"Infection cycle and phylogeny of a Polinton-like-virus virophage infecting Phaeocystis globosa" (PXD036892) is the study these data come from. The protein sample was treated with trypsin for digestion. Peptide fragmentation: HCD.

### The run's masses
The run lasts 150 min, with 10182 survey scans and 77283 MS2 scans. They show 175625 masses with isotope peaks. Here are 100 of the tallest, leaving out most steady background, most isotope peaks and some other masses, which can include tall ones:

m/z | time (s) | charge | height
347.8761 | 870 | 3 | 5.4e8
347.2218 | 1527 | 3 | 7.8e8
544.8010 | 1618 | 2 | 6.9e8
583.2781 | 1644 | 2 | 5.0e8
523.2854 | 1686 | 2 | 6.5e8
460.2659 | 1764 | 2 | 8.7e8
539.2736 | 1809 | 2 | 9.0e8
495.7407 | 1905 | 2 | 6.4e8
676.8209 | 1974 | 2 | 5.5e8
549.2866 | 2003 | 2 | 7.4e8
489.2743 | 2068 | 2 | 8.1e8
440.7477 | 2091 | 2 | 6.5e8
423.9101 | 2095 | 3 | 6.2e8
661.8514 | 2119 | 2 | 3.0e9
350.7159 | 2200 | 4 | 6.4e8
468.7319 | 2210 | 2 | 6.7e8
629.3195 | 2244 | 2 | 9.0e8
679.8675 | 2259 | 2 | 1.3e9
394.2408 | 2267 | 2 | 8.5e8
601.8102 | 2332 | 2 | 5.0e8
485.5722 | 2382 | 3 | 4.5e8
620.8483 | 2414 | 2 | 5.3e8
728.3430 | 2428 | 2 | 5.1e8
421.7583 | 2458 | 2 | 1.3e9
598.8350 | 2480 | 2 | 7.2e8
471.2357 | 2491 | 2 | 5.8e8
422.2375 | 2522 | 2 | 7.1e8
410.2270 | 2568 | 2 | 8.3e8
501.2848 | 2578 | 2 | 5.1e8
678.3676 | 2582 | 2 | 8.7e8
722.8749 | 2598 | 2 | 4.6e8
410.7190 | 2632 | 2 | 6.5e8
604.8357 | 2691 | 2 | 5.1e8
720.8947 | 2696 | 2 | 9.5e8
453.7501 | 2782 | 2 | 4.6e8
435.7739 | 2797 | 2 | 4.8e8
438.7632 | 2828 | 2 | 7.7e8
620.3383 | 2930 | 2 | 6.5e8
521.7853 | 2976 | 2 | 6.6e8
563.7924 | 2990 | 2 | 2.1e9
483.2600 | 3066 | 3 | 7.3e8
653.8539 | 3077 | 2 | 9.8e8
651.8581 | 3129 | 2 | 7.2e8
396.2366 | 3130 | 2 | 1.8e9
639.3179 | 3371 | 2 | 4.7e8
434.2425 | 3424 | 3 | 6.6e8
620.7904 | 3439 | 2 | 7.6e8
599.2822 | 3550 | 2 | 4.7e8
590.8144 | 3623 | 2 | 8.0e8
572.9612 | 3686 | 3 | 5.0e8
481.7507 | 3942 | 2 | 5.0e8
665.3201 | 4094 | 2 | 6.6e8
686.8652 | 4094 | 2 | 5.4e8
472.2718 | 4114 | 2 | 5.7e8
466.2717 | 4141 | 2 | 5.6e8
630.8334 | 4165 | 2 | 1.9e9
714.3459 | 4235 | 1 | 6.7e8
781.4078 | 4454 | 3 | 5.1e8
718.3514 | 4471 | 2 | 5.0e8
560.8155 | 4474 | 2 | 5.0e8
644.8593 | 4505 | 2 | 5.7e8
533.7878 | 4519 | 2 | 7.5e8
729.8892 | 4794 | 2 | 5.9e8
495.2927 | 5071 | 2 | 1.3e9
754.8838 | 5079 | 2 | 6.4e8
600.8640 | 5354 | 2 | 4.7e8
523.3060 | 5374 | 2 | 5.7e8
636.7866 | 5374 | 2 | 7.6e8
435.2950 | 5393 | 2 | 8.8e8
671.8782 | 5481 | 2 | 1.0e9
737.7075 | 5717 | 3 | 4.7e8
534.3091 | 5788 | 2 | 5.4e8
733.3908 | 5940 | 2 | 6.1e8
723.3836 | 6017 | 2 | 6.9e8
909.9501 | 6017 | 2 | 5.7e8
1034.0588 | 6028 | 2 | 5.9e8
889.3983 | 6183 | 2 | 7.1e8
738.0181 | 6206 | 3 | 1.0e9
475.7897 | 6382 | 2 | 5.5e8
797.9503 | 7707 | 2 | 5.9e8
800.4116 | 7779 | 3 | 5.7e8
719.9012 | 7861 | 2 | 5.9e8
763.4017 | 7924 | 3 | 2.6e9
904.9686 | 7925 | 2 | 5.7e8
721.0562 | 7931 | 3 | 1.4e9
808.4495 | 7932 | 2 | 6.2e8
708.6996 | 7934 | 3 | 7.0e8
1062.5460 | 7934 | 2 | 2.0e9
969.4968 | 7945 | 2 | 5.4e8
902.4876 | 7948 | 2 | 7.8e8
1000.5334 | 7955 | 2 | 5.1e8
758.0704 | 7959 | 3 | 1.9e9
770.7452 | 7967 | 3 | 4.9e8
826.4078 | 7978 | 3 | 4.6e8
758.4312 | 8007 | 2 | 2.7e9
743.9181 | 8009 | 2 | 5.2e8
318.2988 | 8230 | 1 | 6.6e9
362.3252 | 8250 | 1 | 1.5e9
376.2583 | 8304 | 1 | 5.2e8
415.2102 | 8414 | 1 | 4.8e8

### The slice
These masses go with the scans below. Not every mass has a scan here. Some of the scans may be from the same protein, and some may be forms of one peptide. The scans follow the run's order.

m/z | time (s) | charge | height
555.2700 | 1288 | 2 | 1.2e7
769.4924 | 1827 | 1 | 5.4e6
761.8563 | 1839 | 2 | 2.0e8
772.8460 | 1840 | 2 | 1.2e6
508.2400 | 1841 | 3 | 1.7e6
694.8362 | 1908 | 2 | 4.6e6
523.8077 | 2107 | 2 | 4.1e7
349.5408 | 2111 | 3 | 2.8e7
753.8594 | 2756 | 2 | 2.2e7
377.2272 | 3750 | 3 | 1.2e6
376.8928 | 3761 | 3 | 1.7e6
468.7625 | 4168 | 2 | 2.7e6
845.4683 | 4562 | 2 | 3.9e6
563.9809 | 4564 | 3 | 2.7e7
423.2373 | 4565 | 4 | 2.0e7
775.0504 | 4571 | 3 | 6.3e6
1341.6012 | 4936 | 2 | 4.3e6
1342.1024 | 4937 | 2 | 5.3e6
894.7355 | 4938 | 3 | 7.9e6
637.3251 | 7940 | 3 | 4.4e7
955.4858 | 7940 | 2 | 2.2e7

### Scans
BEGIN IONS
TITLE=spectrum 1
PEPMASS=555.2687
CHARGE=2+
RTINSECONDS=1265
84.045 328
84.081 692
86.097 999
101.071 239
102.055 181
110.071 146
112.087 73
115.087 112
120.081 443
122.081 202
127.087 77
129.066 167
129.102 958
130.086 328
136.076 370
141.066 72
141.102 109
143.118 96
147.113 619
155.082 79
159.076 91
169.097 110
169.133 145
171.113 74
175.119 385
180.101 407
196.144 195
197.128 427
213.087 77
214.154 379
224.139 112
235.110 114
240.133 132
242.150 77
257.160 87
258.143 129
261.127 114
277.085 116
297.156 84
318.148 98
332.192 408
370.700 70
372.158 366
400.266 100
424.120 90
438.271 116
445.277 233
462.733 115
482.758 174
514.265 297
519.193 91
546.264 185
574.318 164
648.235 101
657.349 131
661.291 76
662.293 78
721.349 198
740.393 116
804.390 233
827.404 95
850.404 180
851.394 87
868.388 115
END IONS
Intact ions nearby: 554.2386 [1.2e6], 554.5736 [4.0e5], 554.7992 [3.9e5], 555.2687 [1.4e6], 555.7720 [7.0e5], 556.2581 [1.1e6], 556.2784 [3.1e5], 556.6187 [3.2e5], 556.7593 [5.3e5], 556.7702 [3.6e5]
Top hit: QIM(ox)M(ox)EIGQK
Probability: 35%
Alternatives: QLM(ox)M(ox)ELGQK (confidence 30%); QIM(ox)M(ox)ELGQK (confidence 30%)
Protein: Chaperone protein DnaK (dnaK, R9ZRZ3, Phaeocystis globosa)
Explained peaks (best match): y(1)+ +K at 147.11; y(3)+ +GQ at 332.19; y(4)+ +I at 445.28; y(5)+ +E at 574.32; y(6)+ +M(ox) at 721.35; y(7)+ +M(ox) at 868.39; b(2)+ +QI at 242.15; y(1)-H2O+ at 129.10; y(1)-NH3+ at 130.09; y(2)-H2O+ at 257.16; y(2)-NH3+ at 258.14; y(7)-CH4SO+ at 804.39; b(2)-H2O+ at 224.14; b(3)-NH3+ at 372.16; b(4)-NH3+ at 519.19; b(5)-NH3+ at 648.24; a(1)+ at 101.07; a(2)+ at 214.15; parent-H2O++ at 546.26; int(M(ox)M(ox)E) at 424.12; immonium E-H2O at 84.05; immonium K-NH3 at 84.08; immonium L/I at 86.10; immonium E at 102.06

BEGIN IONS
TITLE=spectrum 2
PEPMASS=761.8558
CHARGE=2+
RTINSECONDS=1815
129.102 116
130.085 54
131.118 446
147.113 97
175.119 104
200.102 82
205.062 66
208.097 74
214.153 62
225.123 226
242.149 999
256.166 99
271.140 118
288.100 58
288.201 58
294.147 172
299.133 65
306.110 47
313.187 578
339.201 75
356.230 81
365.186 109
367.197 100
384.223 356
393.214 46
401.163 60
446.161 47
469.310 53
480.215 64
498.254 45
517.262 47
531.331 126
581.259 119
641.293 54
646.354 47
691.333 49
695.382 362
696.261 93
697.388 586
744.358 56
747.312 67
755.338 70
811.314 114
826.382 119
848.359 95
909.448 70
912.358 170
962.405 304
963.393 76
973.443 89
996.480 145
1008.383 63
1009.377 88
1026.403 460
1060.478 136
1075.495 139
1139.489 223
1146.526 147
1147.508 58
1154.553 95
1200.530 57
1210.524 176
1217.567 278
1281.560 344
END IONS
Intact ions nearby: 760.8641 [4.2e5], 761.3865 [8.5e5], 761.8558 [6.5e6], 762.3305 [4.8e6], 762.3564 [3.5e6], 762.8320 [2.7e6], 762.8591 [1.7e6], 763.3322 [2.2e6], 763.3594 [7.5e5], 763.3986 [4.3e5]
Top hit: LQAAINTDDTDAM(ox)K
Probability: 99%
Protein: Chaperone protein DnaK (dnaK, R9ZRZ3, Phaeocystis globosa)
Explained peaks: y(1)+ +K at 147.11; y(2)+ +M(ox) at 294.15; y(3)+ +A at 365.19; y(4)+ +D at 480.22; y(5)+ +T at 581.26; y(7)+ +DD at 811.31; y(8)+ +T at 912.36; y(9)+ +N at 1026.40; y(10)+ +I at 1139.49; y(11)+ +A at 1210.52; y(12)+ +A at 1281.56; b(2)+ +LQ at 242.15; b(3)+ +A at 313.19; b(4)+ +A at 384.22; y(1)-H2O+ at 129.10; y(1)-NH3+ at 130.09; y(5)-CH4SO+ at 517.26; y(7)-CH4SO+ at 747.31; y(8)-CH4SO+ at 848.36; y(9)-CH4SO+ at 962.41; y(9)-H2O+ at 1008.38; y(9)-NH3+ at 1009.38; y(10)-CH4SO+ at 1075.50; y(11)-CH4SO+ at 1146.53; y(12)-CH4SO+ at 1217.57; b(2)-NH3+ at 225.12; b(4)-NH3+ at 367.20; a(2)+ at 214.15; a(4)+ at 356.23; int(QA) at 200.10; int(AAI) at 256.17; int(QAA) at 271.14

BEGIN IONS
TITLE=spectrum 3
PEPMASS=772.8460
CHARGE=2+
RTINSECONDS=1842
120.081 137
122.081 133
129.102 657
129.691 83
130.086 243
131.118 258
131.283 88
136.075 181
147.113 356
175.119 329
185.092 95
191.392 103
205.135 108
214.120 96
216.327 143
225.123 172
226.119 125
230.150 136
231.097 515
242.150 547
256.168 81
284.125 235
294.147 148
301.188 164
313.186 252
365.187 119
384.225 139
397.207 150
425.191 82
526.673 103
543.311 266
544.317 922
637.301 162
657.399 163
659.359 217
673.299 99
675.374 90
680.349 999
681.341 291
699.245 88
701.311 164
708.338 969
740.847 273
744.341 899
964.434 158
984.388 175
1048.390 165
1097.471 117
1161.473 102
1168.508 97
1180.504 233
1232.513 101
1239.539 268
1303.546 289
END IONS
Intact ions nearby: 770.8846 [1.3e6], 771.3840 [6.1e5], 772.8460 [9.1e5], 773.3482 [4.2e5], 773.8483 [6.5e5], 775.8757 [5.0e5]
Against scan 2, the neutral mass is about 21.98 Da heavier. Recurring here: scan 2's b(2)+, b(3)+, b(4)+, y(1)+, y(2)+ and y(3)+. Moved by the same mass: that scan's y(9)+ to 1048.39, y(10)+ to 1161.47, y(11)+ to 1232.51, y(12)+ to 1303.55.
Top hit: LQAAINTDDTDAM(ox)K with a sodium ion in place of a proton (+21.982 Da); the site is not settled
Probability: 90%
Protein: Chaperone protein DnaK (dnaK, R9ZRZ3, Phaeocystis globosa)
Explained peaks: y(1)+ +K at 147.11; y(2)+ +M(ox) at 294.15; y(3)+ +A at 365.19; y(9)+ at 1048.39; y(10)+ +I at 1161.47; y(11)+ +A at 1232.51; y(12)+ +A at 1303.55; b(2)+ +LQ at 242.15; b(3)+ +A at 313.19; b(4)+ +A at 384.23; b(9)+ at 964.43; b(11)+ +TD at 1180.50; y(1)-H2O+ at 129.10; y(1)-NH3+ at 130.09; y(2)-CH4SO+ at 230.15; y(3)-CH4SO+ at 301.19; y(9)-CH4SO+ at 984.39; y(10)-CH4SO+ at 1097.47; y(11)-CH4SO+ at 1168.51; y(12)-CH4SO+ at 1239.54; b(2)-NH3+ at 225.12; parent-CH4SO++ at 740.85; int(AAI) at 256.17

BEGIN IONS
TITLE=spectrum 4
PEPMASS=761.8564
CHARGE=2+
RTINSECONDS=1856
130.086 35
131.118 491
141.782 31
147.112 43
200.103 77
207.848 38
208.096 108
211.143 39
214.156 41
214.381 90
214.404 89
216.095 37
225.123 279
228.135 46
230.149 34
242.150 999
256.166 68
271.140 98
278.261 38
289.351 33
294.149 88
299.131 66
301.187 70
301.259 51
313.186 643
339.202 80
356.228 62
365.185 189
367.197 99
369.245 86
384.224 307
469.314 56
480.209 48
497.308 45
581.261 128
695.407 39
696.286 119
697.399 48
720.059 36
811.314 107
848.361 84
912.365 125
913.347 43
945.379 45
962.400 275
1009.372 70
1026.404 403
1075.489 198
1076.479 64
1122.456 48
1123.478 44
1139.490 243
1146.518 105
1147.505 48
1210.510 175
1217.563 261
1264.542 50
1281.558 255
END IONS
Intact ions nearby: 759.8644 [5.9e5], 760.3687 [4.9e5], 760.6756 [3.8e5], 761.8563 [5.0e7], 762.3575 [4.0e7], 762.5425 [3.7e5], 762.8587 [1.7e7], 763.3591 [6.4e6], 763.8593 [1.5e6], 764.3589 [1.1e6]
The same precursor as scan 2. The peaks in common include scan 2's y(3)+, y(4)+, y(5)+, y(7)+, y(8)+, y(9)+, y(10)+ and y(12)+.
Top hit: LQAAINTDDTDAM(ox)K
Probability: 99%
Protein: Chaperone protein DnaK (dnaK, R9ZRZ3, Phaeocystis globosa)
Explained peaks: y(1)+ +K at 147.11; y(2)+ +M(ox) at 294.15; y(3)+ +A at 365.19; y(4)+ +D at 480.21; y(5)+ +T at 581.26; y(6)+ +D at 696.29; y(7)+ +D at 811.31; y(8)+ +T at 912.37; y(9)+ +N at 1026.40; y(10)+ +I at 1139.49; y(12)+ +AA at 1281.56; b(2)+ +LQ at 242.15; b(3)+ +A at 313.19; b(4)+ +A at 384.22; b(5)+ +I at 497.31; y(1)-NH3+ at 130.09; y(2)-CH4SO+ at 230.15; y(3)-CH4SO+ at 301.19; y(8)-CH4SO+ at 848.36; y(9)-CH4SO+ at 962.40; y(9)-NH3+ at 1009.37; y(10)-CH4SO+ at 1075.49; y(10)-NH3+ at 1122.46; y(12)-CH4SO+ at 1217.56; y(12)-NH3+ at 1264.54; b(2)-NH3+ at 225.12; b(4)-NH3+ at 367.20; a(2)+ at 214.16; a(4)+ at 356.23; a(5)+ at 469.31; int(QA) at 200.10; int(IN) at 228.14; int(AAI) at 256.17; int(QAA) at 271.14

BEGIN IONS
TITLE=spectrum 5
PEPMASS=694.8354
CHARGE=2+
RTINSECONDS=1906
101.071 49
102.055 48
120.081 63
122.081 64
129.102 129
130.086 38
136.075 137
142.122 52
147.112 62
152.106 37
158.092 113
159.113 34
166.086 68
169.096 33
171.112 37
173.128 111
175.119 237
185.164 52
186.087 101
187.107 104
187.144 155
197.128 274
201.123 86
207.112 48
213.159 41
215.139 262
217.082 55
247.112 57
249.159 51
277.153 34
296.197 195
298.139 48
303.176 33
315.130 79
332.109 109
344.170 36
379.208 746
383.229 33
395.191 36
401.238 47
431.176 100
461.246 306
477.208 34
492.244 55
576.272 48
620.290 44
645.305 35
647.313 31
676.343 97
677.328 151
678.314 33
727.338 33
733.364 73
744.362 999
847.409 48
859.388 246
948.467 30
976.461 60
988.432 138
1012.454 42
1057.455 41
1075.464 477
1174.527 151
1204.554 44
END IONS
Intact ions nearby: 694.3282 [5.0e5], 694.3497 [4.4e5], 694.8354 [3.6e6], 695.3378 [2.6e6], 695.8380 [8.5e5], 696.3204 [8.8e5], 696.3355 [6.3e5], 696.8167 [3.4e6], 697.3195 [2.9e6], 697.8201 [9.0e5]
Top hit: LTVSEDPADGTQR
Probability: 99%
Protein: PAS domain-containing protein (PANT1444_LOCUS543, A0A7S0DZA1, Phaeocystis antarctica)
Explained peaks: y(1)+ +R at 175.12; y(2)+ +Q at 303.18; y(4)+ +GT at 461.25; y(5)+ +D at 576.27; y(6)+ +A at 647.31; y(7)+ +P at 744.36; y(8)+ +D at 859.39; y(9)+ +E at 988.43; y(10)+ +S at 1075.46; y(11)+ +V at 1174.53; b(2)+ +LT at 215.14; b(4)+ +VS at 401.24; b(6)+ +ED at 645.31; y(1)-NH3+ at 158.09; y(7)-NH3+ at 727.34; y(10)-H2O+ at 1057.46; b(2)-H2O+ at 197.13; b(3)-H2O+ at 296.20; b(4)-H2O+ at 383.23; a(2)+ at 187.14; int(VS-CO) at 159.11; int(PA) at 169.10; int(TV-CO) at 173.13; int(VS) at 187.11; int(TV) at 201.12; int(SE) at 217.08; int(SED) at 332.11; int(VSED) at 431.18; immonium Q at 101.07; immonium E at 102.06

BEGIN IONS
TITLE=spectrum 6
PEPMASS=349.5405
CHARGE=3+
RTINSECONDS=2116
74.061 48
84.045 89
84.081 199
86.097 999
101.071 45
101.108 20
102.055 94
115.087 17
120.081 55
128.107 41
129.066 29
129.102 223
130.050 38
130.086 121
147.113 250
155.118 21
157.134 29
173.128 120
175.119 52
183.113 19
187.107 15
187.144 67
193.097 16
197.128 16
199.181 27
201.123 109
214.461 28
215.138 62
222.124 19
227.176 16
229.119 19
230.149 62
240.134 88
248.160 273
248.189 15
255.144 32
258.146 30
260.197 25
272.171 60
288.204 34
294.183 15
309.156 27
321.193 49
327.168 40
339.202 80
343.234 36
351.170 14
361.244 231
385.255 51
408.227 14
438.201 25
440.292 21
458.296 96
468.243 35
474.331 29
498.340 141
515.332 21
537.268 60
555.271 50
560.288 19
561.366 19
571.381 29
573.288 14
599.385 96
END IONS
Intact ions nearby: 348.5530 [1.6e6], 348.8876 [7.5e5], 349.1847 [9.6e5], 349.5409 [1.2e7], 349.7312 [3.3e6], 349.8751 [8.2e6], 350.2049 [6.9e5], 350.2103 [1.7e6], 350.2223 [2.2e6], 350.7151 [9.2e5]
Top hit: EKVESLLTK
Probability: 99%
Protein: Chaperone protein DnaK (dnaK, R9ZRZ3, Phaeocystis globosa)
Explained peaks: y(1)+ +K at 147.11; y(1)++ at 74.06; y(2)+ +T at 248.16; y(3)+ +L at 361.24; y(4)+ +L at 474.33; y(5)+ +S at 561.37; b(2)+ +EK at 258.15; b(5)+ +VES at 573.29; y(1)-H2O+ at 129.10; y(1)-NH3+ at 130.09; y(3)-H2O+ at 343.23; b(2)-H2O+ at 240.13; b(3)-H2O+ at 339.20; b(4)-H2O+ at 468.24; b(5)-H2O+ at 555.27; a(1)+ at 102.06; a(2)+ at 230.15; int(SL-CO) at 173.13; int(SL-H2O) at 183.11; int(LT-CO) at 187.14; int(LT-H2O) at 197.13; int(LL-CO) at 199.18; int(SL) at 201.12; int(LT) at 215.14; int(LL) at 227.18; int(VE) at 229.12; immonium E-H2O at 84.05; immonium K-NH3 at 84.08; immonium L/I at 86.10; immonium K at 101.11

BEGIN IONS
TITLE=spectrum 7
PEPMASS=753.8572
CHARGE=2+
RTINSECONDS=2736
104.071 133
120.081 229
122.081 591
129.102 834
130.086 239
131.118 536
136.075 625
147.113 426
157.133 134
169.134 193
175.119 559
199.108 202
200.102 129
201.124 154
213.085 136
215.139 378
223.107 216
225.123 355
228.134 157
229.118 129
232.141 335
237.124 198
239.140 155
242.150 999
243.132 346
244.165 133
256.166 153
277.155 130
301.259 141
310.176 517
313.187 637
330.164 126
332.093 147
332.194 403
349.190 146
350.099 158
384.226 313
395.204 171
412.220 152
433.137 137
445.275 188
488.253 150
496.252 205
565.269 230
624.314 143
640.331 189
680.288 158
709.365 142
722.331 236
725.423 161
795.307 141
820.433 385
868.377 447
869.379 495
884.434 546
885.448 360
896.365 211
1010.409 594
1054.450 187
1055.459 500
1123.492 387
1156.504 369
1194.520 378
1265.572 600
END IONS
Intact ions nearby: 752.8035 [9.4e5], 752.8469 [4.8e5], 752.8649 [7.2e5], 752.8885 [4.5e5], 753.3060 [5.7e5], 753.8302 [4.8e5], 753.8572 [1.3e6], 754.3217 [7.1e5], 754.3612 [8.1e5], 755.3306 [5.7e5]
Compared with scan 2, the neutral mass is about 16.00 Da lighter. Shared peaks include that scan's b(2)+, b(3)+, b(4)+ and y(1)+. Shifted by that mass: scan 2's y(3)+ to 349.19, y(5)+ to 565.27, y(8)+ to 896.37, y(9)+ to 1010.41, y(10)+ to 1123.49.
Top hit: LQAAINTDDTDAMK
Probability: 99%
Protein: Chaperone protein DnaK (dnaK, R9ZRZ3, Phaeocystis globosa)
Explained peaks: y(1)+ +K at 147.11; y(3)+ +AM at 349.19; y(5)+ +TD at 565.27; y(6)+ +D at 680.29; y(8)+ +TD at 896.37; y(9)+ +N at 1010.41; y(10)+ +I at 1123.49; y(11)+ +A at 1194.52; y(12)+ +A at 1265.57; b(2)+ +LQ at 242.15; b(3)+ +A at 313.19; b(4)+ +A at 384.23; y(1)-H2O+ at 129.10; y(1)-NH3+ at 130.09; b(2)-NH3+ at 225.12; int(AAI) at 256.17

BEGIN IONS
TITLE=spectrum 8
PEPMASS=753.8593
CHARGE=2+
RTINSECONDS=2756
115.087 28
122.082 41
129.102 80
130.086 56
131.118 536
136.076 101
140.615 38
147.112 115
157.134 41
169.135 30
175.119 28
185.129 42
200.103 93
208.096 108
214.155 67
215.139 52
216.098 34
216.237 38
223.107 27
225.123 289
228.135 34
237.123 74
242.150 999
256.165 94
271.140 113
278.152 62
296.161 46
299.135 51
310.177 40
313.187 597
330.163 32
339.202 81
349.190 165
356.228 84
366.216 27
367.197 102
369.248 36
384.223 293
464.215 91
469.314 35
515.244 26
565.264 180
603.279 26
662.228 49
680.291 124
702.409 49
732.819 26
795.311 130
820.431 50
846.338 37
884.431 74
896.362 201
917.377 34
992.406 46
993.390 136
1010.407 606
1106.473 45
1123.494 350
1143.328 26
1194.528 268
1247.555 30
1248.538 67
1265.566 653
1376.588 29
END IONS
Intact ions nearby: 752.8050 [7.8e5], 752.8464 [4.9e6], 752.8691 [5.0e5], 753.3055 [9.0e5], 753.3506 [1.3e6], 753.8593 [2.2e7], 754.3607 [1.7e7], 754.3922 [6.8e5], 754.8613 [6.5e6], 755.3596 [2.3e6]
The same precursor as scan 7 and at about the same time. Recurring here: that scan's y(3)+, y(5)+, y(6)+, y(8)+, y(9)+, y(10)+, y(11)+ and y(12)+.
Top hit: LQAAINTDDTDAMK
Probability: 99%
Protein: Chaperone protein DnaK (dnaK, R9ZRZ3, Phaeocystis globosa)
Explained peaks: y(1)+ +K at 147.11; y(2)+ +M at 278.15; y(3)+ +A at 349.19; y(4)+ +D at 464.22; y(5)+ +T at 565.26; y(6)+ +D at 680.29; y(7)+ +D at 795.31; y(8)+ +T at 896.36; y(9)+ +N at 1010.41; y(10)+ +I at 1123.49; y(11)+ +A at 1194.53; y(12)+ +A at 1265.57; b(2)+ +LQ at 242.15; b(3)+ +A at 313.19; b(4)+ +A at 384.22; y(1)-H2O+ at 129.10; y(1)-NH3+ at 130.09; y(9)-H2O+ at 992.41; y(9)-NH3+ at 993.39; y(10)-NH3+ at 1106.47; y(12)-H2O+ at 1247.56; y(12)-NH3+ at 1248.54; y(13)-NH3+ at 1376.59; b(2)-NH3+ at 225.12; b(3)-NH3+ at 296.16; b(4)-H2O+ at 366.22; b(4)-NH3+ at 367.20; a(2)+ at 214.16; a(4)+ at 356.23; int(AI-CO) at 157.13; int(AI) at 185.13; int(QA) at 200.10; int(NT) at 216.10; int(IN) at 228.14; int(AAI) at 256.17; int(QAA) at 271.14

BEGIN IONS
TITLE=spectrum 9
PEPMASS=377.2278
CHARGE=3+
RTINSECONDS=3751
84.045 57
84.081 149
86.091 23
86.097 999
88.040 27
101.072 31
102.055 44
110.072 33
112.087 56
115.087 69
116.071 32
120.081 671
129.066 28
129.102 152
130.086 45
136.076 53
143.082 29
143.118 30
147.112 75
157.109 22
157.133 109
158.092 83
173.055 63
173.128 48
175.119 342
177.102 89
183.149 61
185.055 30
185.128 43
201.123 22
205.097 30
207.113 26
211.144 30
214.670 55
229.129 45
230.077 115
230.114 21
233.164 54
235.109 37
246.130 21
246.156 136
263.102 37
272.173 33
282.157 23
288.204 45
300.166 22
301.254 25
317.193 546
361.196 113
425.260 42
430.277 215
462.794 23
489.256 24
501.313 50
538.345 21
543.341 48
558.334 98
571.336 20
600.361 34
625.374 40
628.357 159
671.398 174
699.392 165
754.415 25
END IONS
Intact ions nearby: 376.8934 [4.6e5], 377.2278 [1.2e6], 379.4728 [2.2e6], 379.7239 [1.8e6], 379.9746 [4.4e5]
Top hit: GFRPLGALAAR isolated at M+1
Probability: 99%
Protein: Glutaredoxin domain-containing protein (PANT1444_LOCUS4217, A0A7S0E6T8, Phaeocystis antarctica)
Explained peaks: y(1)+ +R at 175.12; y(2)+ +A at 246.16; y(3)+ +A at 317.19; y(4)+ +L at 430.28; y(5)+ +A at 501.31; y(6)+ +G at 558.33; y(9)++ +RPL at 462.79; b(2)+ +GF at 205.10; b(3)+ +R at 361.20; b(5)+ +PL at 571.34; b(6)+ +G at 628.36; b(7)+ +A at 699.39; y(1)-H2O+ at 157.11; y(1)-NH3+ at 158.09; y(2)-NH3+ at 229.13; y(3)-NH3+ at 300.17; a(2)+ at 177.10; a(5)+ at 543.34; a(6)+ at 600.36; a(7)+ at 671.40; int(GA-CO) at 101.07; int(AA-CO) at 115.09; int(GA) at 129.07; int(AA) at 143.08; int(AL-CO) at 157.13; int(PL-CO) at 183.15; int(AL) at 185.13; int(PL) at 211.14; immonium L/I at 86.10; immonium R-NH3 at 112.09; immonium F at 120.08

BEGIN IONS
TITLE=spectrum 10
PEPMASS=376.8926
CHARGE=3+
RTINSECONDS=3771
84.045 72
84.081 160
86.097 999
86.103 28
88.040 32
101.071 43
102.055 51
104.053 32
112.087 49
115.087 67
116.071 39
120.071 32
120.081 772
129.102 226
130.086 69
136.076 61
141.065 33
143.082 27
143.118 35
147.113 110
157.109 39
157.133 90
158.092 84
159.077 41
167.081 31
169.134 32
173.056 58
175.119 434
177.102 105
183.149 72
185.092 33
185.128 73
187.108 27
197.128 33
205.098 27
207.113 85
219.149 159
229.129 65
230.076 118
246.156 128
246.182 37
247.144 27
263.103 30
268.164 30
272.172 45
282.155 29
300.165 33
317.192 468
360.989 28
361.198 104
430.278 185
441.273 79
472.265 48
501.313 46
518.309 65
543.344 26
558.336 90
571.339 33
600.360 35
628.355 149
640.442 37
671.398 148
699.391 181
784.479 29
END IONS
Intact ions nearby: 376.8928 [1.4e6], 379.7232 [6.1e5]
Top hit: GFRPLGALAAR
Probability: 99%
Protein: Glutaredoxin domain-containing protein (PANT1444_LOCUS4217, A0A7S0E6T8, Phaeocystis antarctica)
Explained peaks: y(1)+ +R at 175.12; y(2)+ +A at 246.16; y(3)+ +A at 317.19; y(4)+ +L at 430.28; y(5)+ +A at 501.31; y(6)+ +G at 558.34; b(2)+ +GF at 205.10; b(3)+ +R at 361.20; b(5)+ +PL at 571.34; b(6)+ +G at 628.36; b(7)+ +A at 699.39; y(1)-H2O+ at 157.11; y(1)-NH3+ at 158.09; y(2)-NH3+ at 229.13; y(3)-NH3+ at 300.17; a(2)+ at 177.10; a(5)+ at 543.34; a(6)+ at 600.36; a(7)+ at 671.40; int(AA-CO) at 115.09; int(AA) at 143.08; int(AL-CO) at 157.13; int(AL) at 185.13; int(PLG) at 268.16; immonium L/I at 86.10; immonium R-NH3 at 112.09; immonium F at 120.08

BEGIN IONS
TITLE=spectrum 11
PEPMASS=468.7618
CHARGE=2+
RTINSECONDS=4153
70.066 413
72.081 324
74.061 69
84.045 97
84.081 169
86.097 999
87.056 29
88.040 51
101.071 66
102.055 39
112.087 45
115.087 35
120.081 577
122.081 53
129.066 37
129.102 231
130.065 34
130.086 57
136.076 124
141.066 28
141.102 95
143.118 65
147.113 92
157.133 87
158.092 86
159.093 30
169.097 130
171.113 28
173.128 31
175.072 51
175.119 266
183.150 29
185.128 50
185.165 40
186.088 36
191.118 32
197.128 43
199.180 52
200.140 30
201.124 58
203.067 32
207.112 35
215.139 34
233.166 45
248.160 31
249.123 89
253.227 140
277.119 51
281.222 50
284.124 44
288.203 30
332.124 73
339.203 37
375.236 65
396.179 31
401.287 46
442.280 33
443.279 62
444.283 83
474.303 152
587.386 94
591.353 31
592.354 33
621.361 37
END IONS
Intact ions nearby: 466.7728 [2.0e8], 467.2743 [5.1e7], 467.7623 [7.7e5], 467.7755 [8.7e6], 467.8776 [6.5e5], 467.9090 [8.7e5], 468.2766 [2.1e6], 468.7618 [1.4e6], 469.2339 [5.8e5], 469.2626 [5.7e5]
Top hit: DSFLVTVR
Probability: 98%
Protein: peptidylprolyl isomerase (PANT1444_LOCUS5035, A0A7S0E8T6, Phaeocystis antarctica)
Explained peaks: y(1)+ +R at 175.12; y(3)+ +TV at 375.24; y(4)+ +V at 474.30; y(5)+ +L at 587.39; b(2)+ +DS at 203.07; y(1)-NH3+ at 158.09; b(3)-H2O+ at 332.12; a(1)+ at 88.04; a(2)+ at 175.07; int(VT-CO) at 173.13; int(VT) at 201.12; immonium V at 72.08; immonium T at 74.06; immonium L/I at 86.10; immonium R-NH3 at 112.09; immonium F at 120.08

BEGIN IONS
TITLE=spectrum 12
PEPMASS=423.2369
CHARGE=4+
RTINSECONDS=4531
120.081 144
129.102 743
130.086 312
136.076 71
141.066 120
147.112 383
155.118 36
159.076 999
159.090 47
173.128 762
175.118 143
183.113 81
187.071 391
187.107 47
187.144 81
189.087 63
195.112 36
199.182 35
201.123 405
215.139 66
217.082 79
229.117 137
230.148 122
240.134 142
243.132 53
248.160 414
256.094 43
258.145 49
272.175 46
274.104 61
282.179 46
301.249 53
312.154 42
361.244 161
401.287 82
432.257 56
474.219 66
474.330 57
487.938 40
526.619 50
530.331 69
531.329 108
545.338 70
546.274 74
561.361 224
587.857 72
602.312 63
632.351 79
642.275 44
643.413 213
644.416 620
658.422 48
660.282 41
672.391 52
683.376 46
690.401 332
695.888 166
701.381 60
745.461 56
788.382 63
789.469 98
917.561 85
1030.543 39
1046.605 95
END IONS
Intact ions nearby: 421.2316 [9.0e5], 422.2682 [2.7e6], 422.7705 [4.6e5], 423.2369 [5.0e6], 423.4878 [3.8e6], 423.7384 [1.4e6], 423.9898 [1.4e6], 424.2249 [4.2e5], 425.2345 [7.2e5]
Compared with scan 6, this peptide measures about 643.32 Da heavier. The peaks in common include scan 6's y(1)+, y(2)+, y(3)+, y(4)+ and y(5)+.
Top hit: IDASEKEKVESLLTK
Probability: 99%
Protein: Chaperone protein DnaK (dnaK, R9ZRZ3, Phaeocystis globosa)
Explained peaks: y(1)+ +K at 147.11; y(2)+ +T at 248.16; y(3)+ +L at 361.24; y(4)+ +L at 474.33; y(5)+ +S at 561.36; y(6)+ +E at 690.40; y(7)+ +V at 789.47; y(8)+ +K at 917.56; y(9)+ +E at 1046.61; y(10)++ +K at 587.86; y(12)++ +SE at 695.89; y(13)+++ +A at 487.94; b(2)+ +ID at 229.12; y(1)-H2O+ at 129.10; y(1)-NH3+ at 130.09; y(2)-H2O+ at 230.15; y(5)-H2O++ at 272.18; y(6)-H2O+ at 672.39; a(2)+ at 201.12; int(DAS-H2O) at 256.09; int(DAS) at 274.10; int(SEKE) at 474.22

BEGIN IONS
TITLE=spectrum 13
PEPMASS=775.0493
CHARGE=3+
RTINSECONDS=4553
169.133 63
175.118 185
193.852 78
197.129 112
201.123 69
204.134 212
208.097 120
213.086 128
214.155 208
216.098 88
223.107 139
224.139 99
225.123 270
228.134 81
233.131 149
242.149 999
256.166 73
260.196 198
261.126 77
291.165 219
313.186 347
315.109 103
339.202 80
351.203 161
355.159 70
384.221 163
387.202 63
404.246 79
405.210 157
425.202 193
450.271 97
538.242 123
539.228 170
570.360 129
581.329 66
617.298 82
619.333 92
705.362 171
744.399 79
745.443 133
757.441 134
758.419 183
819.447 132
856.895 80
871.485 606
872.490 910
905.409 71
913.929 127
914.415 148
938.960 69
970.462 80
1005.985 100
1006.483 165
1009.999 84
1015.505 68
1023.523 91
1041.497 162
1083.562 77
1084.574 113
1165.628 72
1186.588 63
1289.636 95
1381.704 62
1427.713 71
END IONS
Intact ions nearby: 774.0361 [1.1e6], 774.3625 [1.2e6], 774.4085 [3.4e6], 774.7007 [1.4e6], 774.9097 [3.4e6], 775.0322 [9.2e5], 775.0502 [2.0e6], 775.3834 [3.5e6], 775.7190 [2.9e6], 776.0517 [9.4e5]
Relative to scan 4, this peptide measures about 800.43 Da heavier. The peaks in common include that scan's b(2)+, b(3)+ and b(4)+. Moved by the same mass: that scan's y(3)+ to 1165.63 (y(10)+ here), y(5)+ to 1381.70 (y(12)+ here).
Top hit: LQAAINTDDTDAM(ox)KSLTEEIK
Probability: 99%
Protein: Chaperone protein DnaK (dnaK, R9ZRZ3, Phaeocystis globosa)
Explained peaks: y(2)+ +IK at 260.20; y(5)+ +TEE at 619.33; y(7)+ +SL at 819.45; y(10)+ +AM(ox)K at 1165.63; y(12)+ +TD at 1381.70; y(15)++ +TDD at 856.90; y(16)++ +N at 913.93; y(17)++ +I at 970.46; y(18)++ +A at 1005.99; y(19)++ +A at 1041.50; b(2)+ +LQ at 242.15; b(3)+ +A at 313.19; b(4)+ +A at 384.22; y(16)-NH3++ at 905.41; b(2)-H2O+ at 224.14; b(2)-NH3+ at 225.12; a(2)+ at 214.16; int(AAI) at 256.17; y(18)++ isotope at 1006.48

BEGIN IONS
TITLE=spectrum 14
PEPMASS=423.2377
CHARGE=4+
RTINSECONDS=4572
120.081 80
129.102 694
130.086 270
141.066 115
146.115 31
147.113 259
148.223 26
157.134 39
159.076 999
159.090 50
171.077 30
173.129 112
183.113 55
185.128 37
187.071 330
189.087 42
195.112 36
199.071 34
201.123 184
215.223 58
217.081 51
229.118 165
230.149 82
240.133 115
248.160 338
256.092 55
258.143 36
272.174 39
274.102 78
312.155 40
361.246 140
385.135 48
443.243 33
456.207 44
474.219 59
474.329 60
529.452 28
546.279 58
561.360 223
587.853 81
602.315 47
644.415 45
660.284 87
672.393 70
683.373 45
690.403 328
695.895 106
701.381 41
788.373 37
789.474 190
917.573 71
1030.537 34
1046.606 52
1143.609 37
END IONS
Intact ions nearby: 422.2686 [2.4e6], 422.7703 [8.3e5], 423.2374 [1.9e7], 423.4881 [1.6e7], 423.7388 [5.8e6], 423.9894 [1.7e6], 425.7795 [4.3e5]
The same precursor as scan 12. Recurring here: scan 12's y(4)+, y(5)+, y(6)+, y(7)+, y(8)+, y(9)+, y(10)++ and y(12)++.
Top hit: IDASEKEKVESLLTK
Probability: 99%
Protein: Chaperone protein DnaK (dnaK, R9ZRZ3, Phaeocystis globosa)
Explained peaks: y(1)+ +K at 147.11; y(2)+ +T at 248.16; y(3)+ +L at 361.25; y(4)+ +L at 474.33; y(5)+ +S at 561.36; y(6)+ +E at 690.40; y(7)+ +V at 789.47; y(8)+ +K at 917.57; y(9)+ +E at 1046.61; y(10)++ +K at 587.85; y(12)++ +SE at 695.90; b(2)+ +ID at 229.12; y(1)-H2O+ at 129.10; y(1)-NH3+ at 130.09; y(2)-H2O+ at 230.15; y(5)-H2O++ at 272.17; y(6)-H2O+ at 672.39; a(2)+ at 201.12; int(AS-H2O) at 141.07; int(AS) at 159.08; int(DA) at 187.07; int(SE-CO) at 189.09; int(SE-H2O) at 199.07; int(SE) at 217.08; int(EK-H2O) at 240.13; int(DAS-H2O) at 256.09; int(EK) at 258.14; int(DAS) at 274.10; int(SEKE) at 474.22

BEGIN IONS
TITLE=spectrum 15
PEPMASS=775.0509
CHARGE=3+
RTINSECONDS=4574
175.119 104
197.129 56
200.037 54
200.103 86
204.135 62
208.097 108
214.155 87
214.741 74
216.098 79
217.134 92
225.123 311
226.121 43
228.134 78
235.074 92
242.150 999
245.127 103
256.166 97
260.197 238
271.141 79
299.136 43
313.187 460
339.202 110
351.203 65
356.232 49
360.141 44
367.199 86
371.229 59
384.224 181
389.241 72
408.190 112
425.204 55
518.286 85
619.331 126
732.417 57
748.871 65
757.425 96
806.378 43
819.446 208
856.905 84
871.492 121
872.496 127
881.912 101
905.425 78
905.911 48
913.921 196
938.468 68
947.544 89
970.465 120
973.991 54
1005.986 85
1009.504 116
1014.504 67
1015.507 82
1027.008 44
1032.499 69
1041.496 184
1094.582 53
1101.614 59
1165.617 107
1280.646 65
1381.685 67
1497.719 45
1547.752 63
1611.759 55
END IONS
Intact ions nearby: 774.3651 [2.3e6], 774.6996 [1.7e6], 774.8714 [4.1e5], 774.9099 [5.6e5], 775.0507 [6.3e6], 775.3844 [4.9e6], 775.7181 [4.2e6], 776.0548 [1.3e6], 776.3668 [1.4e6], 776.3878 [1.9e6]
Same precursor as scan 13 and at about the same time. Recurring here: that scan's y(7)+, y(10)+, y(12)+, y(15)++, y(16)++, y(17)++, y(18)++ and y(19)++.
Top hit: LQAAINTDDTDAM(ox)KSLTEEIK
Probability: 99%
Protein: Chaperone protein DnaK (dnaK, R9ZRZ3, Phaeocystis globosa)
Explained peaks: y(2)+ +IK at 260.20; y(3)+ +E at 389.24; y(4)+ +E at 518.29; y(5)+ +T at 619.33; y(6)+ +L at 732.42; y(7)+ +S at 819.45; y(8)+ +K at 947.54; y(9)+ +M(ox) at 1094.58; y(10)+ +A at 1165.62; y(11)+ +D at 1280.65; y(12)+ +T at 1381.69; y(13)++ +D at 748.87; y(14)+ +D at 1611.76; y(14)++ at 806.38; y(15)++ +T at 856.91; y(16)++ +N at 913.92; y(17)++ +I at 970.47; y(18)++ +A at 1005.99; y(19)++ +A at 1041.50; b(2)+ +LQ at 242.15; b(3)+ +A at 313.19; b(4)+ +A at 384.22; y(3)-H2O+ at 371.23; y(10)-CH4SO+ at 1101.61; y(14)-CH4SO+ at 1547.75; y(17)-CH4SO++ at 938.47; y(18)-CH4SO++ at 973.99; y(19)-CH4SO++ at 1009.50; y(19)-H2O++ at 1032.50; b(2)-NH3+ at 225.12; b(4)-NH3+ at 367.20; a(2)+ at 214.16; a(4)+ at 356.23; int(QA) at 200.10; int(NT) at 216.10; int(IN) at 228.13; int(AAI) at 256.17; int(QAA) at 271.14; int(TEE) at 360.14

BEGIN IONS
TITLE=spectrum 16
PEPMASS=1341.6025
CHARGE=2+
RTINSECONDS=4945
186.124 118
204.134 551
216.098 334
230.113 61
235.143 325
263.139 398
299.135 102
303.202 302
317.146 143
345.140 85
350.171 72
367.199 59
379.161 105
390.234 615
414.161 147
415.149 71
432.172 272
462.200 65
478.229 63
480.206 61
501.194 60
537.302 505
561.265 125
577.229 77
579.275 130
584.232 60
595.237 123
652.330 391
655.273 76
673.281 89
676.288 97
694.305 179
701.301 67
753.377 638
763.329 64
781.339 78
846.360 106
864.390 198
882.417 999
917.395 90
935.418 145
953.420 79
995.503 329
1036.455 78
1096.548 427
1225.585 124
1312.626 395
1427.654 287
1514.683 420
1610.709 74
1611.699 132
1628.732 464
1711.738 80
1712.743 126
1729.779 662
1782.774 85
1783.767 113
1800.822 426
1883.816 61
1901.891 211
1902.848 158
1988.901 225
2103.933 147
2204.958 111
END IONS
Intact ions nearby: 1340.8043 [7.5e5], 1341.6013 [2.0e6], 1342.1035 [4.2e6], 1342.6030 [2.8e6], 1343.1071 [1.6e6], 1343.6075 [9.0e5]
Top hit: VYSQTDSTATNSDSETIETDFSVGK
Probability: 99%
Protein: Chaperone protein DnaK (dnaK, R9ZRZ3, Phaeocystis globosa)
Explained peaks: y(2)+ +GK at 204.13; y(3)+ +V at 303.20; y(4)+ +S at 390.23; y(5)+ +F at 537.30; y(6)+ +D at 652.33; y(7)+ +T at 753.38; y(8)+ +E at 882.42; y(9)+ +I at 995.50; y(10)+ +T at 1096.55; y(11)+ +E at 1225.59; y(12)+ +S at 1312.63; y(13)+ +D at 1427.65; y(14)+ +S at 1514.68; y(15)+ +N at 1628.73; y(16)+ +T at 1729.78; y(17)+ +A at 1800.82; y(19)+ +ST at 1988.90; y(20)+ +D at 2103.93; y(21)+ +T at 2204.96; b(2)+ +VY at 263.14; b(3)+ +S at 350.17; b(4)+ +Q at 478.23; b(5)+ +T at 579.28; b(6)+ +D at 694.31; b(7)+ +S at 781.34; b(9)+ +TA at 953.42; y(2)-H2O+ at 186.12; y(15)-H2O+ at 1610.71; y(15)-NH3+ at 1611.70; y(16)-NH3+ at 1712.74; b(5)-H2O+ at 561.27; b(6)-H2O+ at 676.29; b(7)-H2O+ at 763.33; b(9)-H2O+ at 935.42; b(10)-H2O+ at 1036.46; b(17)-H2O+ at 1782.77; b(17)-NH3+ at 1783.77; a(2)+ at 235.14; int(SQ) at 216.10; int(QT) at 230.11; int(SQT-H2O) at 299.14; int(SQT) at 317.15; int(QTD) at 345.14; int(YSQ) at 379.16; int(SQTD) at 432.17; int(YSQT) at 480.21

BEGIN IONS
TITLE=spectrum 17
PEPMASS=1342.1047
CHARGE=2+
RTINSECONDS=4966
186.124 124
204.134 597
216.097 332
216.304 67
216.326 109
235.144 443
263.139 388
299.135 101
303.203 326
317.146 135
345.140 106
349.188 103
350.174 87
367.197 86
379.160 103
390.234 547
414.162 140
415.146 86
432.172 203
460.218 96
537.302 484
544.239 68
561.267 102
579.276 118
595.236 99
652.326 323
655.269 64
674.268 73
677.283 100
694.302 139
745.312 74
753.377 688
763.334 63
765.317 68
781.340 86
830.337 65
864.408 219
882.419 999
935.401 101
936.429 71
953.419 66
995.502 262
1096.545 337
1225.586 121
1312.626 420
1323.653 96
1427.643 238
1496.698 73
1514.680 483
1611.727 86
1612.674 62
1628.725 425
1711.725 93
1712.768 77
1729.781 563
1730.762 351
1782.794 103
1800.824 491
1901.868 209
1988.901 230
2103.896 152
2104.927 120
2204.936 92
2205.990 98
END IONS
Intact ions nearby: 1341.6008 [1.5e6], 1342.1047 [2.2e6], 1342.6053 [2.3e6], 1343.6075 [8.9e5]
Top hit: VYSQTDSTATNSDSETIETDFSVGK isolated at M+1
Probability: 99%
Protein: Chaperone protein DnaK (dnaK, R9ZRZ3, Phaeocystis globosa)
Explained peaks: y(2)+ +GK at 204.13; y(3)+ +V at 303.20; y(4)+ +S at 390.23; y(5)+ +F at 537.30; y(6)+ +D at 652.33; y(7)+ +T at 753.38; y(8)+ +E at 882.42; y(9)+ +I at 995.50; y(10)+ +T at 1096.55; y(11)+ +E at 1225.59; y(12)+ +S at 1312.63; y(13)+ +D at 1427.64; y(14)+ +S at 1514.68; y(15)+ +N at 1628.73; y(16)+ +T at 1729.78; y(17)+ +A at 1800.82; y(18)+ +T at 1901.87; y(19)+ +S at 1988.90; y(20)+ +D at 2103.90; y(21)+ +T at 2204.94; b(2)+ +VY at 263.14; b(3)+ +S at 350.17; b(5)+ +QT at 579.28; b(6)+ +D at 694.30; b(7)+ +S at 781.34; b(9)+ +TA at 953.42; y(2)-H2O+ at 186.12; y(8)-H2O+ at 864.41; y(16)-NH3+ at 1712.77; b(4)-H2O+ at 460.22; b(5)-H2O+ at 561.27; b(6)-NH3+ at 677.28; b(7)-H2O+ at 763.33; b(9)-H2O+ at 935.40; a(2)+ at 235.14; int(SQ) at 216.10; int(SQT-H2O) at 299.14; int(SQT) at 317.15; int(QTD) at 345.14; int(YSQ) at 379.16; int(SQTD) at 432.17

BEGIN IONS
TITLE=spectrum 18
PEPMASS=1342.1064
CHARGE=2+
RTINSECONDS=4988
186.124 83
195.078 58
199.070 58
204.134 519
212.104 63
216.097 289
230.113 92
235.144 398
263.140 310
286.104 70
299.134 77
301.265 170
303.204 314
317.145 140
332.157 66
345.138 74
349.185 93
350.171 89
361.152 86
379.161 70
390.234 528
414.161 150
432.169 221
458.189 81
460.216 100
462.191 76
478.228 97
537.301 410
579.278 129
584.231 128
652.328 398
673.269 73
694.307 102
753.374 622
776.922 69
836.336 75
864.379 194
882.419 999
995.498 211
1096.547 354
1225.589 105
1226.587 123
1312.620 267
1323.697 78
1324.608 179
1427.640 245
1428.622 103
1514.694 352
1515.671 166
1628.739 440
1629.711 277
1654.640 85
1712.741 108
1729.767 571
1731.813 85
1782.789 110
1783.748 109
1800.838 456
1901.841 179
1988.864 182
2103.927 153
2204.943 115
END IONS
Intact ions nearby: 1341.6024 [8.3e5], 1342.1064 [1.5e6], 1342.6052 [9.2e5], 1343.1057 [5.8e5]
Top hit: VYSQTDSTATNSDSETIETDFSVGK isolated at M+1
Probability: 99%
Protein: Chaperone protein DnaK (dnaK, R9ZRZ3, Phaeocystis globosa)
Explained peaks: y(2)+ +GK at 204.13; y(3)+ +V at 303.20; y(4)+ +S at 390.23; y(5)+ +F at 537.30; y(6)+ +D at 652.33; y(7)+ +T at 753.37; y(8)+ +E at 882.42; y(9)+ +I at 995.50; y(10)+ +T at 1096.55; y(11)+ +E at 1225.59; y(12)+ +S at 1312.62; y(13)+ +D at 1427.64; y(14)+ +S at 1514.69; y(15)+ +N at 1628.74; y(16)+ +T at 1729.77; y(17)+ +A at 1800.84; y(18)+ +T at 1901.84; y(19)+ +S at 1988.86; y(20)+ +D at 2103.93; y(21)+ +T at 2204.94; b(2)+ +VY at 263.14; b(3)+ +S at 350.17; b(4)+ +Q at 478.23; b(5)+ +T at 579.28; b(6)+ +D at 694.31; y(2)-H2O+ at 186.12; y(16)-NH3+ at 1712.74; b(3)-H2O+ at 332.16; b(4)-H2O+ at 460.22; b(8)-H2O+ at 864.38; b(17)-H2O+ at 1782.79; b(17)-NH3+ at 1783.75; a(2)+ at 235.14; int(QT-H2O) at 212.10; int(SQ) at 216.10; int(QT) at 230.11; int(SQT-H2O) at 299.13; int(SQT) at 317.15; int(QTD) at 345.14; int(YSQ-H2O) at 361.15; int(YSQ) at 379.16; int(SQTD) at 432.17; y(11)+ isotope at 1226.59

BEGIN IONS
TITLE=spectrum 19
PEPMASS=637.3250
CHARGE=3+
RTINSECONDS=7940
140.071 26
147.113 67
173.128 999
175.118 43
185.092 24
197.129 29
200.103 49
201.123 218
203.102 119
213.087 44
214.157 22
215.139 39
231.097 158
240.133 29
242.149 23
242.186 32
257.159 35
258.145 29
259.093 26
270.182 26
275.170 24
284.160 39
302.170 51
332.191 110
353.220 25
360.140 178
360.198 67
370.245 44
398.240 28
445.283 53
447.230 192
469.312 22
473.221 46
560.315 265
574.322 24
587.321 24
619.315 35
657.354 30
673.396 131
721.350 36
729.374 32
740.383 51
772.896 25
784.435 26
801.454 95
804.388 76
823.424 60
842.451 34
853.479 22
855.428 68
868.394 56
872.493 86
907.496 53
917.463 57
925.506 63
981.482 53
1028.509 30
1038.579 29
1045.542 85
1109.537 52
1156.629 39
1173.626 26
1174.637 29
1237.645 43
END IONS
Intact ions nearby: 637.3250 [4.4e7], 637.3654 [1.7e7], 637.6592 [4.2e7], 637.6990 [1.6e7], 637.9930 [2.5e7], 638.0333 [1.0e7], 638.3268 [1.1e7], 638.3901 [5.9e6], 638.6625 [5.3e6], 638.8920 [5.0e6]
Top hit: SLTEEIKQIM(ox)M(ox)ELGQK
Probability: 99%
Protein: Chaperone protein DnaK (dnaK, R9ZRZ3, Phaeocystis globosa)
Explained peaks: y(1)+ +K at 147.11; y(2)+ +Q at 275.17; y(3)+ +G at 332.19; y(4)+ +L at 445.28; y(5)+ +E at 574.32; y(6)+ +M(ox) at 721.35; y(7)+ +M(ox) at 868.39; y(8)+ +I at 981.48; y(9)+ +Q at 1109.54; y(10)+ +K at 1237.65; y(10)++ at 619.32; y(12)++ +EI at 740.38; y(14)++ +TE at 855.43; b(2)+ +SL at 201.12; b(3)+ +T at 302.17; y(2)-NH3+ at 258.15; y(6)-CH4SO+ at 657.35; y(9)-CH4SO+ at 1045.54; y(10)-CH4SO+ at 1173.63; y(10)-CH4SO++ at 587.32; y(14)-CH4SO++ at 823.42; b(3)-H2O+ at 284.16; a(2)+ at 173.13; int(LT-H2O) at 197.13; int(TE-CO) at 203.10; int(TE-H2O) at 213.09; int(QI-CO) at 214.16; int(LT) at 215.14; int(TE) at 231.10; int(QI) at 242.15; int(IK) at 242.19; int(EE) at 259.09; int(TEE) at 360.14; int(IKQ) at 370.25; y(10)-CH4SO+ isotope at 1174.64
Probably co-isolated: VGLAGVGTVGGGIAQILSGQR [z=3] - y(1)+ at 175.12; b(3)+ at 270.18; y(3)+ at 360.20; b(5)+ at 398.24; y(4)+ at 447.23; y(5)+ at 560.32; y(8)+ at 872.49

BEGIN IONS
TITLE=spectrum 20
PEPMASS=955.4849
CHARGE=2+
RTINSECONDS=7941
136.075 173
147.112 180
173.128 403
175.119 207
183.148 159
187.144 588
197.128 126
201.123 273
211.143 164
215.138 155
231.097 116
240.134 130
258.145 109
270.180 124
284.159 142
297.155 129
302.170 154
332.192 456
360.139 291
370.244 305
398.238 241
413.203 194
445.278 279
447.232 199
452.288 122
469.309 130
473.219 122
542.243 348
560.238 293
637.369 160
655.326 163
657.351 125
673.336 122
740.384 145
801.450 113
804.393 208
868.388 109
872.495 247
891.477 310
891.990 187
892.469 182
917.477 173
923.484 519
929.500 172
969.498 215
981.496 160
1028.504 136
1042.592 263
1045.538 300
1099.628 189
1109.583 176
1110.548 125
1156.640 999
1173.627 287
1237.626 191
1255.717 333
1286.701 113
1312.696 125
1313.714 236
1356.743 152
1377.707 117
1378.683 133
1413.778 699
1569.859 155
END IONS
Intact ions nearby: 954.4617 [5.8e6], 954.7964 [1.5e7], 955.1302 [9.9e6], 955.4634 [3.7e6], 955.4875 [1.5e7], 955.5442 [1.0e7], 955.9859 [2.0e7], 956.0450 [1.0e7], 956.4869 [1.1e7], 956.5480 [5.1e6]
Same neutral mass as scan 19, at another charge and at about the same time. The peaks in common include that scan's b(2)+, b(3)+, y(1)+, y(3)+, y(4)+, y(7)+, y(10)+ and y(12)++.
Top hit: SLTEEIKQIM(ox)M(ox)ELGQK
Probability: 99%
Protein: Chaperone protein DnaK (dnaK, R9ZRZ3, Phaeocystis globosa)
Explained peaks: y(1)+ +K at 147.11; y(3)+ +GQ at 332.19; y(4)+ +L at 445.28; y(7)+ +M(ox)M(ox)E at 868.39; y(10)+ +KQI at 1237.63; y(12)++ +EI at 740.38; b(2)+ +SL at 201.12; b(3)+ +T at 302.17; b(6)+ +EEI at 673.34; b(7)+ +K at 801.45; b(8)+ +Q at 929.50; b(9)+ +I at 1042.59; y(2)-NH3+ at 258.15; y(6)-CH4SO+ at 657.35; y(7)-CH4SO+ at 804.39; y(8)-CH4SO+ at 917.48; y(9)-CH4SO+ at 1045.54; y(10)-CH4SO+ at 1173.63; b(3)-H2O+ at 284.16; b(4)-H2O+ at 413.20; b(5)-H2O+ at 542.24; b(6)-H2O+ at 655.33; a(2)+ at 173.13; parent-CH4SO++ at 923.48; int(TEE) at 360.14; int(IKQ) at 370.24
Probably co-isolated: VGLAGVGTVGGGIAQILSGQR [z=2] - y(1)+ at 175.12; b(3)+ at 270.18; b(5)+ at 398.24; y(4)+ at 447.23; y(8)+ at 872.50; y(12)+ at 1156.64; y(13)+ at 1255.72; y(15)+ at 1413.78; y(17)+ at 1569.86

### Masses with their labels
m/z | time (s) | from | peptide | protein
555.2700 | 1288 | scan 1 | QIM(ox)M(ox)EIGQK (I or L uncertain) | dnaK
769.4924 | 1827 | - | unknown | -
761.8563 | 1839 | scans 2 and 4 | LQAAINTDDTDAM(ox)K | dnaK
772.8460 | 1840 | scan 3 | LQAAINTDDTDAM(ox)K with a sodium ion in place of a proton (+21.982 Da); the site is not settled | dnaK
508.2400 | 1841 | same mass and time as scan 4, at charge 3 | LQAAINTDDTDAM(ox)K | dnaK
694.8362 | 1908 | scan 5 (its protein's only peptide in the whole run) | LTVSEDPADGTQR | PAS domain-containing protein (A0A7S0DZA1) (rests on one peptide)
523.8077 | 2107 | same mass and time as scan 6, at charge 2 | EKVESLLTK | dnaK
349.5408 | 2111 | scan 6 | EKVESLLTK | dnaK
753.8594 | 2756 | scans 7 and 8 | LQAAINTDDTDAMK | dnaK
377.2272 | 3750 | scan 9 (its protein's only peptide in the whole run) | GFRPLGALAAR isolated at M+1 | Glutaredoxin domain-containing protein (A0A7S0E6T8) (rests on one peptide)
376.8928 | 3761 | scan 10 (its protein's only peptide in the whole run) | GFRPLGALAAR | Glutaredoxin domain-containing protein (A0A7S0E6T8) (rests on one peptide)
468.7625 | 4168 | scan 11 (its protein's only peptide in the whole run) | DSFLVTVR | peptidylprolyl isomerase (A0A7S0E8T6) (rests on one peptide)
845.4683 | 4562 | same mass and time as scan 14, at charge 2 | IDASEKEKVESLLTK | dnaK
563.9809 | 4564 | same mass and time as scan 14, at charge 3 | IDASEKEKVESLLTK | dnaK
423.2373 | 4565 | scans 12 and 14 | IDASEKEKVESLLTK | dnaK
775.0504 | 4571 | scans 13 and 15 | LQAAINTDDTDAM(ox)KSLTEEIK | dnaK
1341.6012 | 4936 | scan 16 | VYSQTDSTATNSDSETIETDFSVGK | dnaK
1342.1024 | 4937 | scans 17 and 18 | VYSQTDSTATNSDSETIETDFSVGK isolated at M+1 | dnaK
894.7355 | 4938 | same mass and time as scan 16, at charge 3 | VYSQTDSTATNSDSETIETDFSVGK | dnaK
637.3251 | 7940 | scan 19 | SLTEEIKQIM(ox)M(ox)ELGQK | dnaK
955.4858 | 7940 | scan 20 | SLTEEIKQIM(ox)M(ox)ELGQK | dnaK

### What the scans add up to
- Scans 1, 2, 3, 4, 6, 7, 8, 12, 13, 14, 15, 16, 17, 18, 19 and 20: 7 peptides of Chaperone protein DnaK (dnaK, R9ZRZ3, Phaeocystis globosa). These scans cover residues 551-620 of its 620 residues.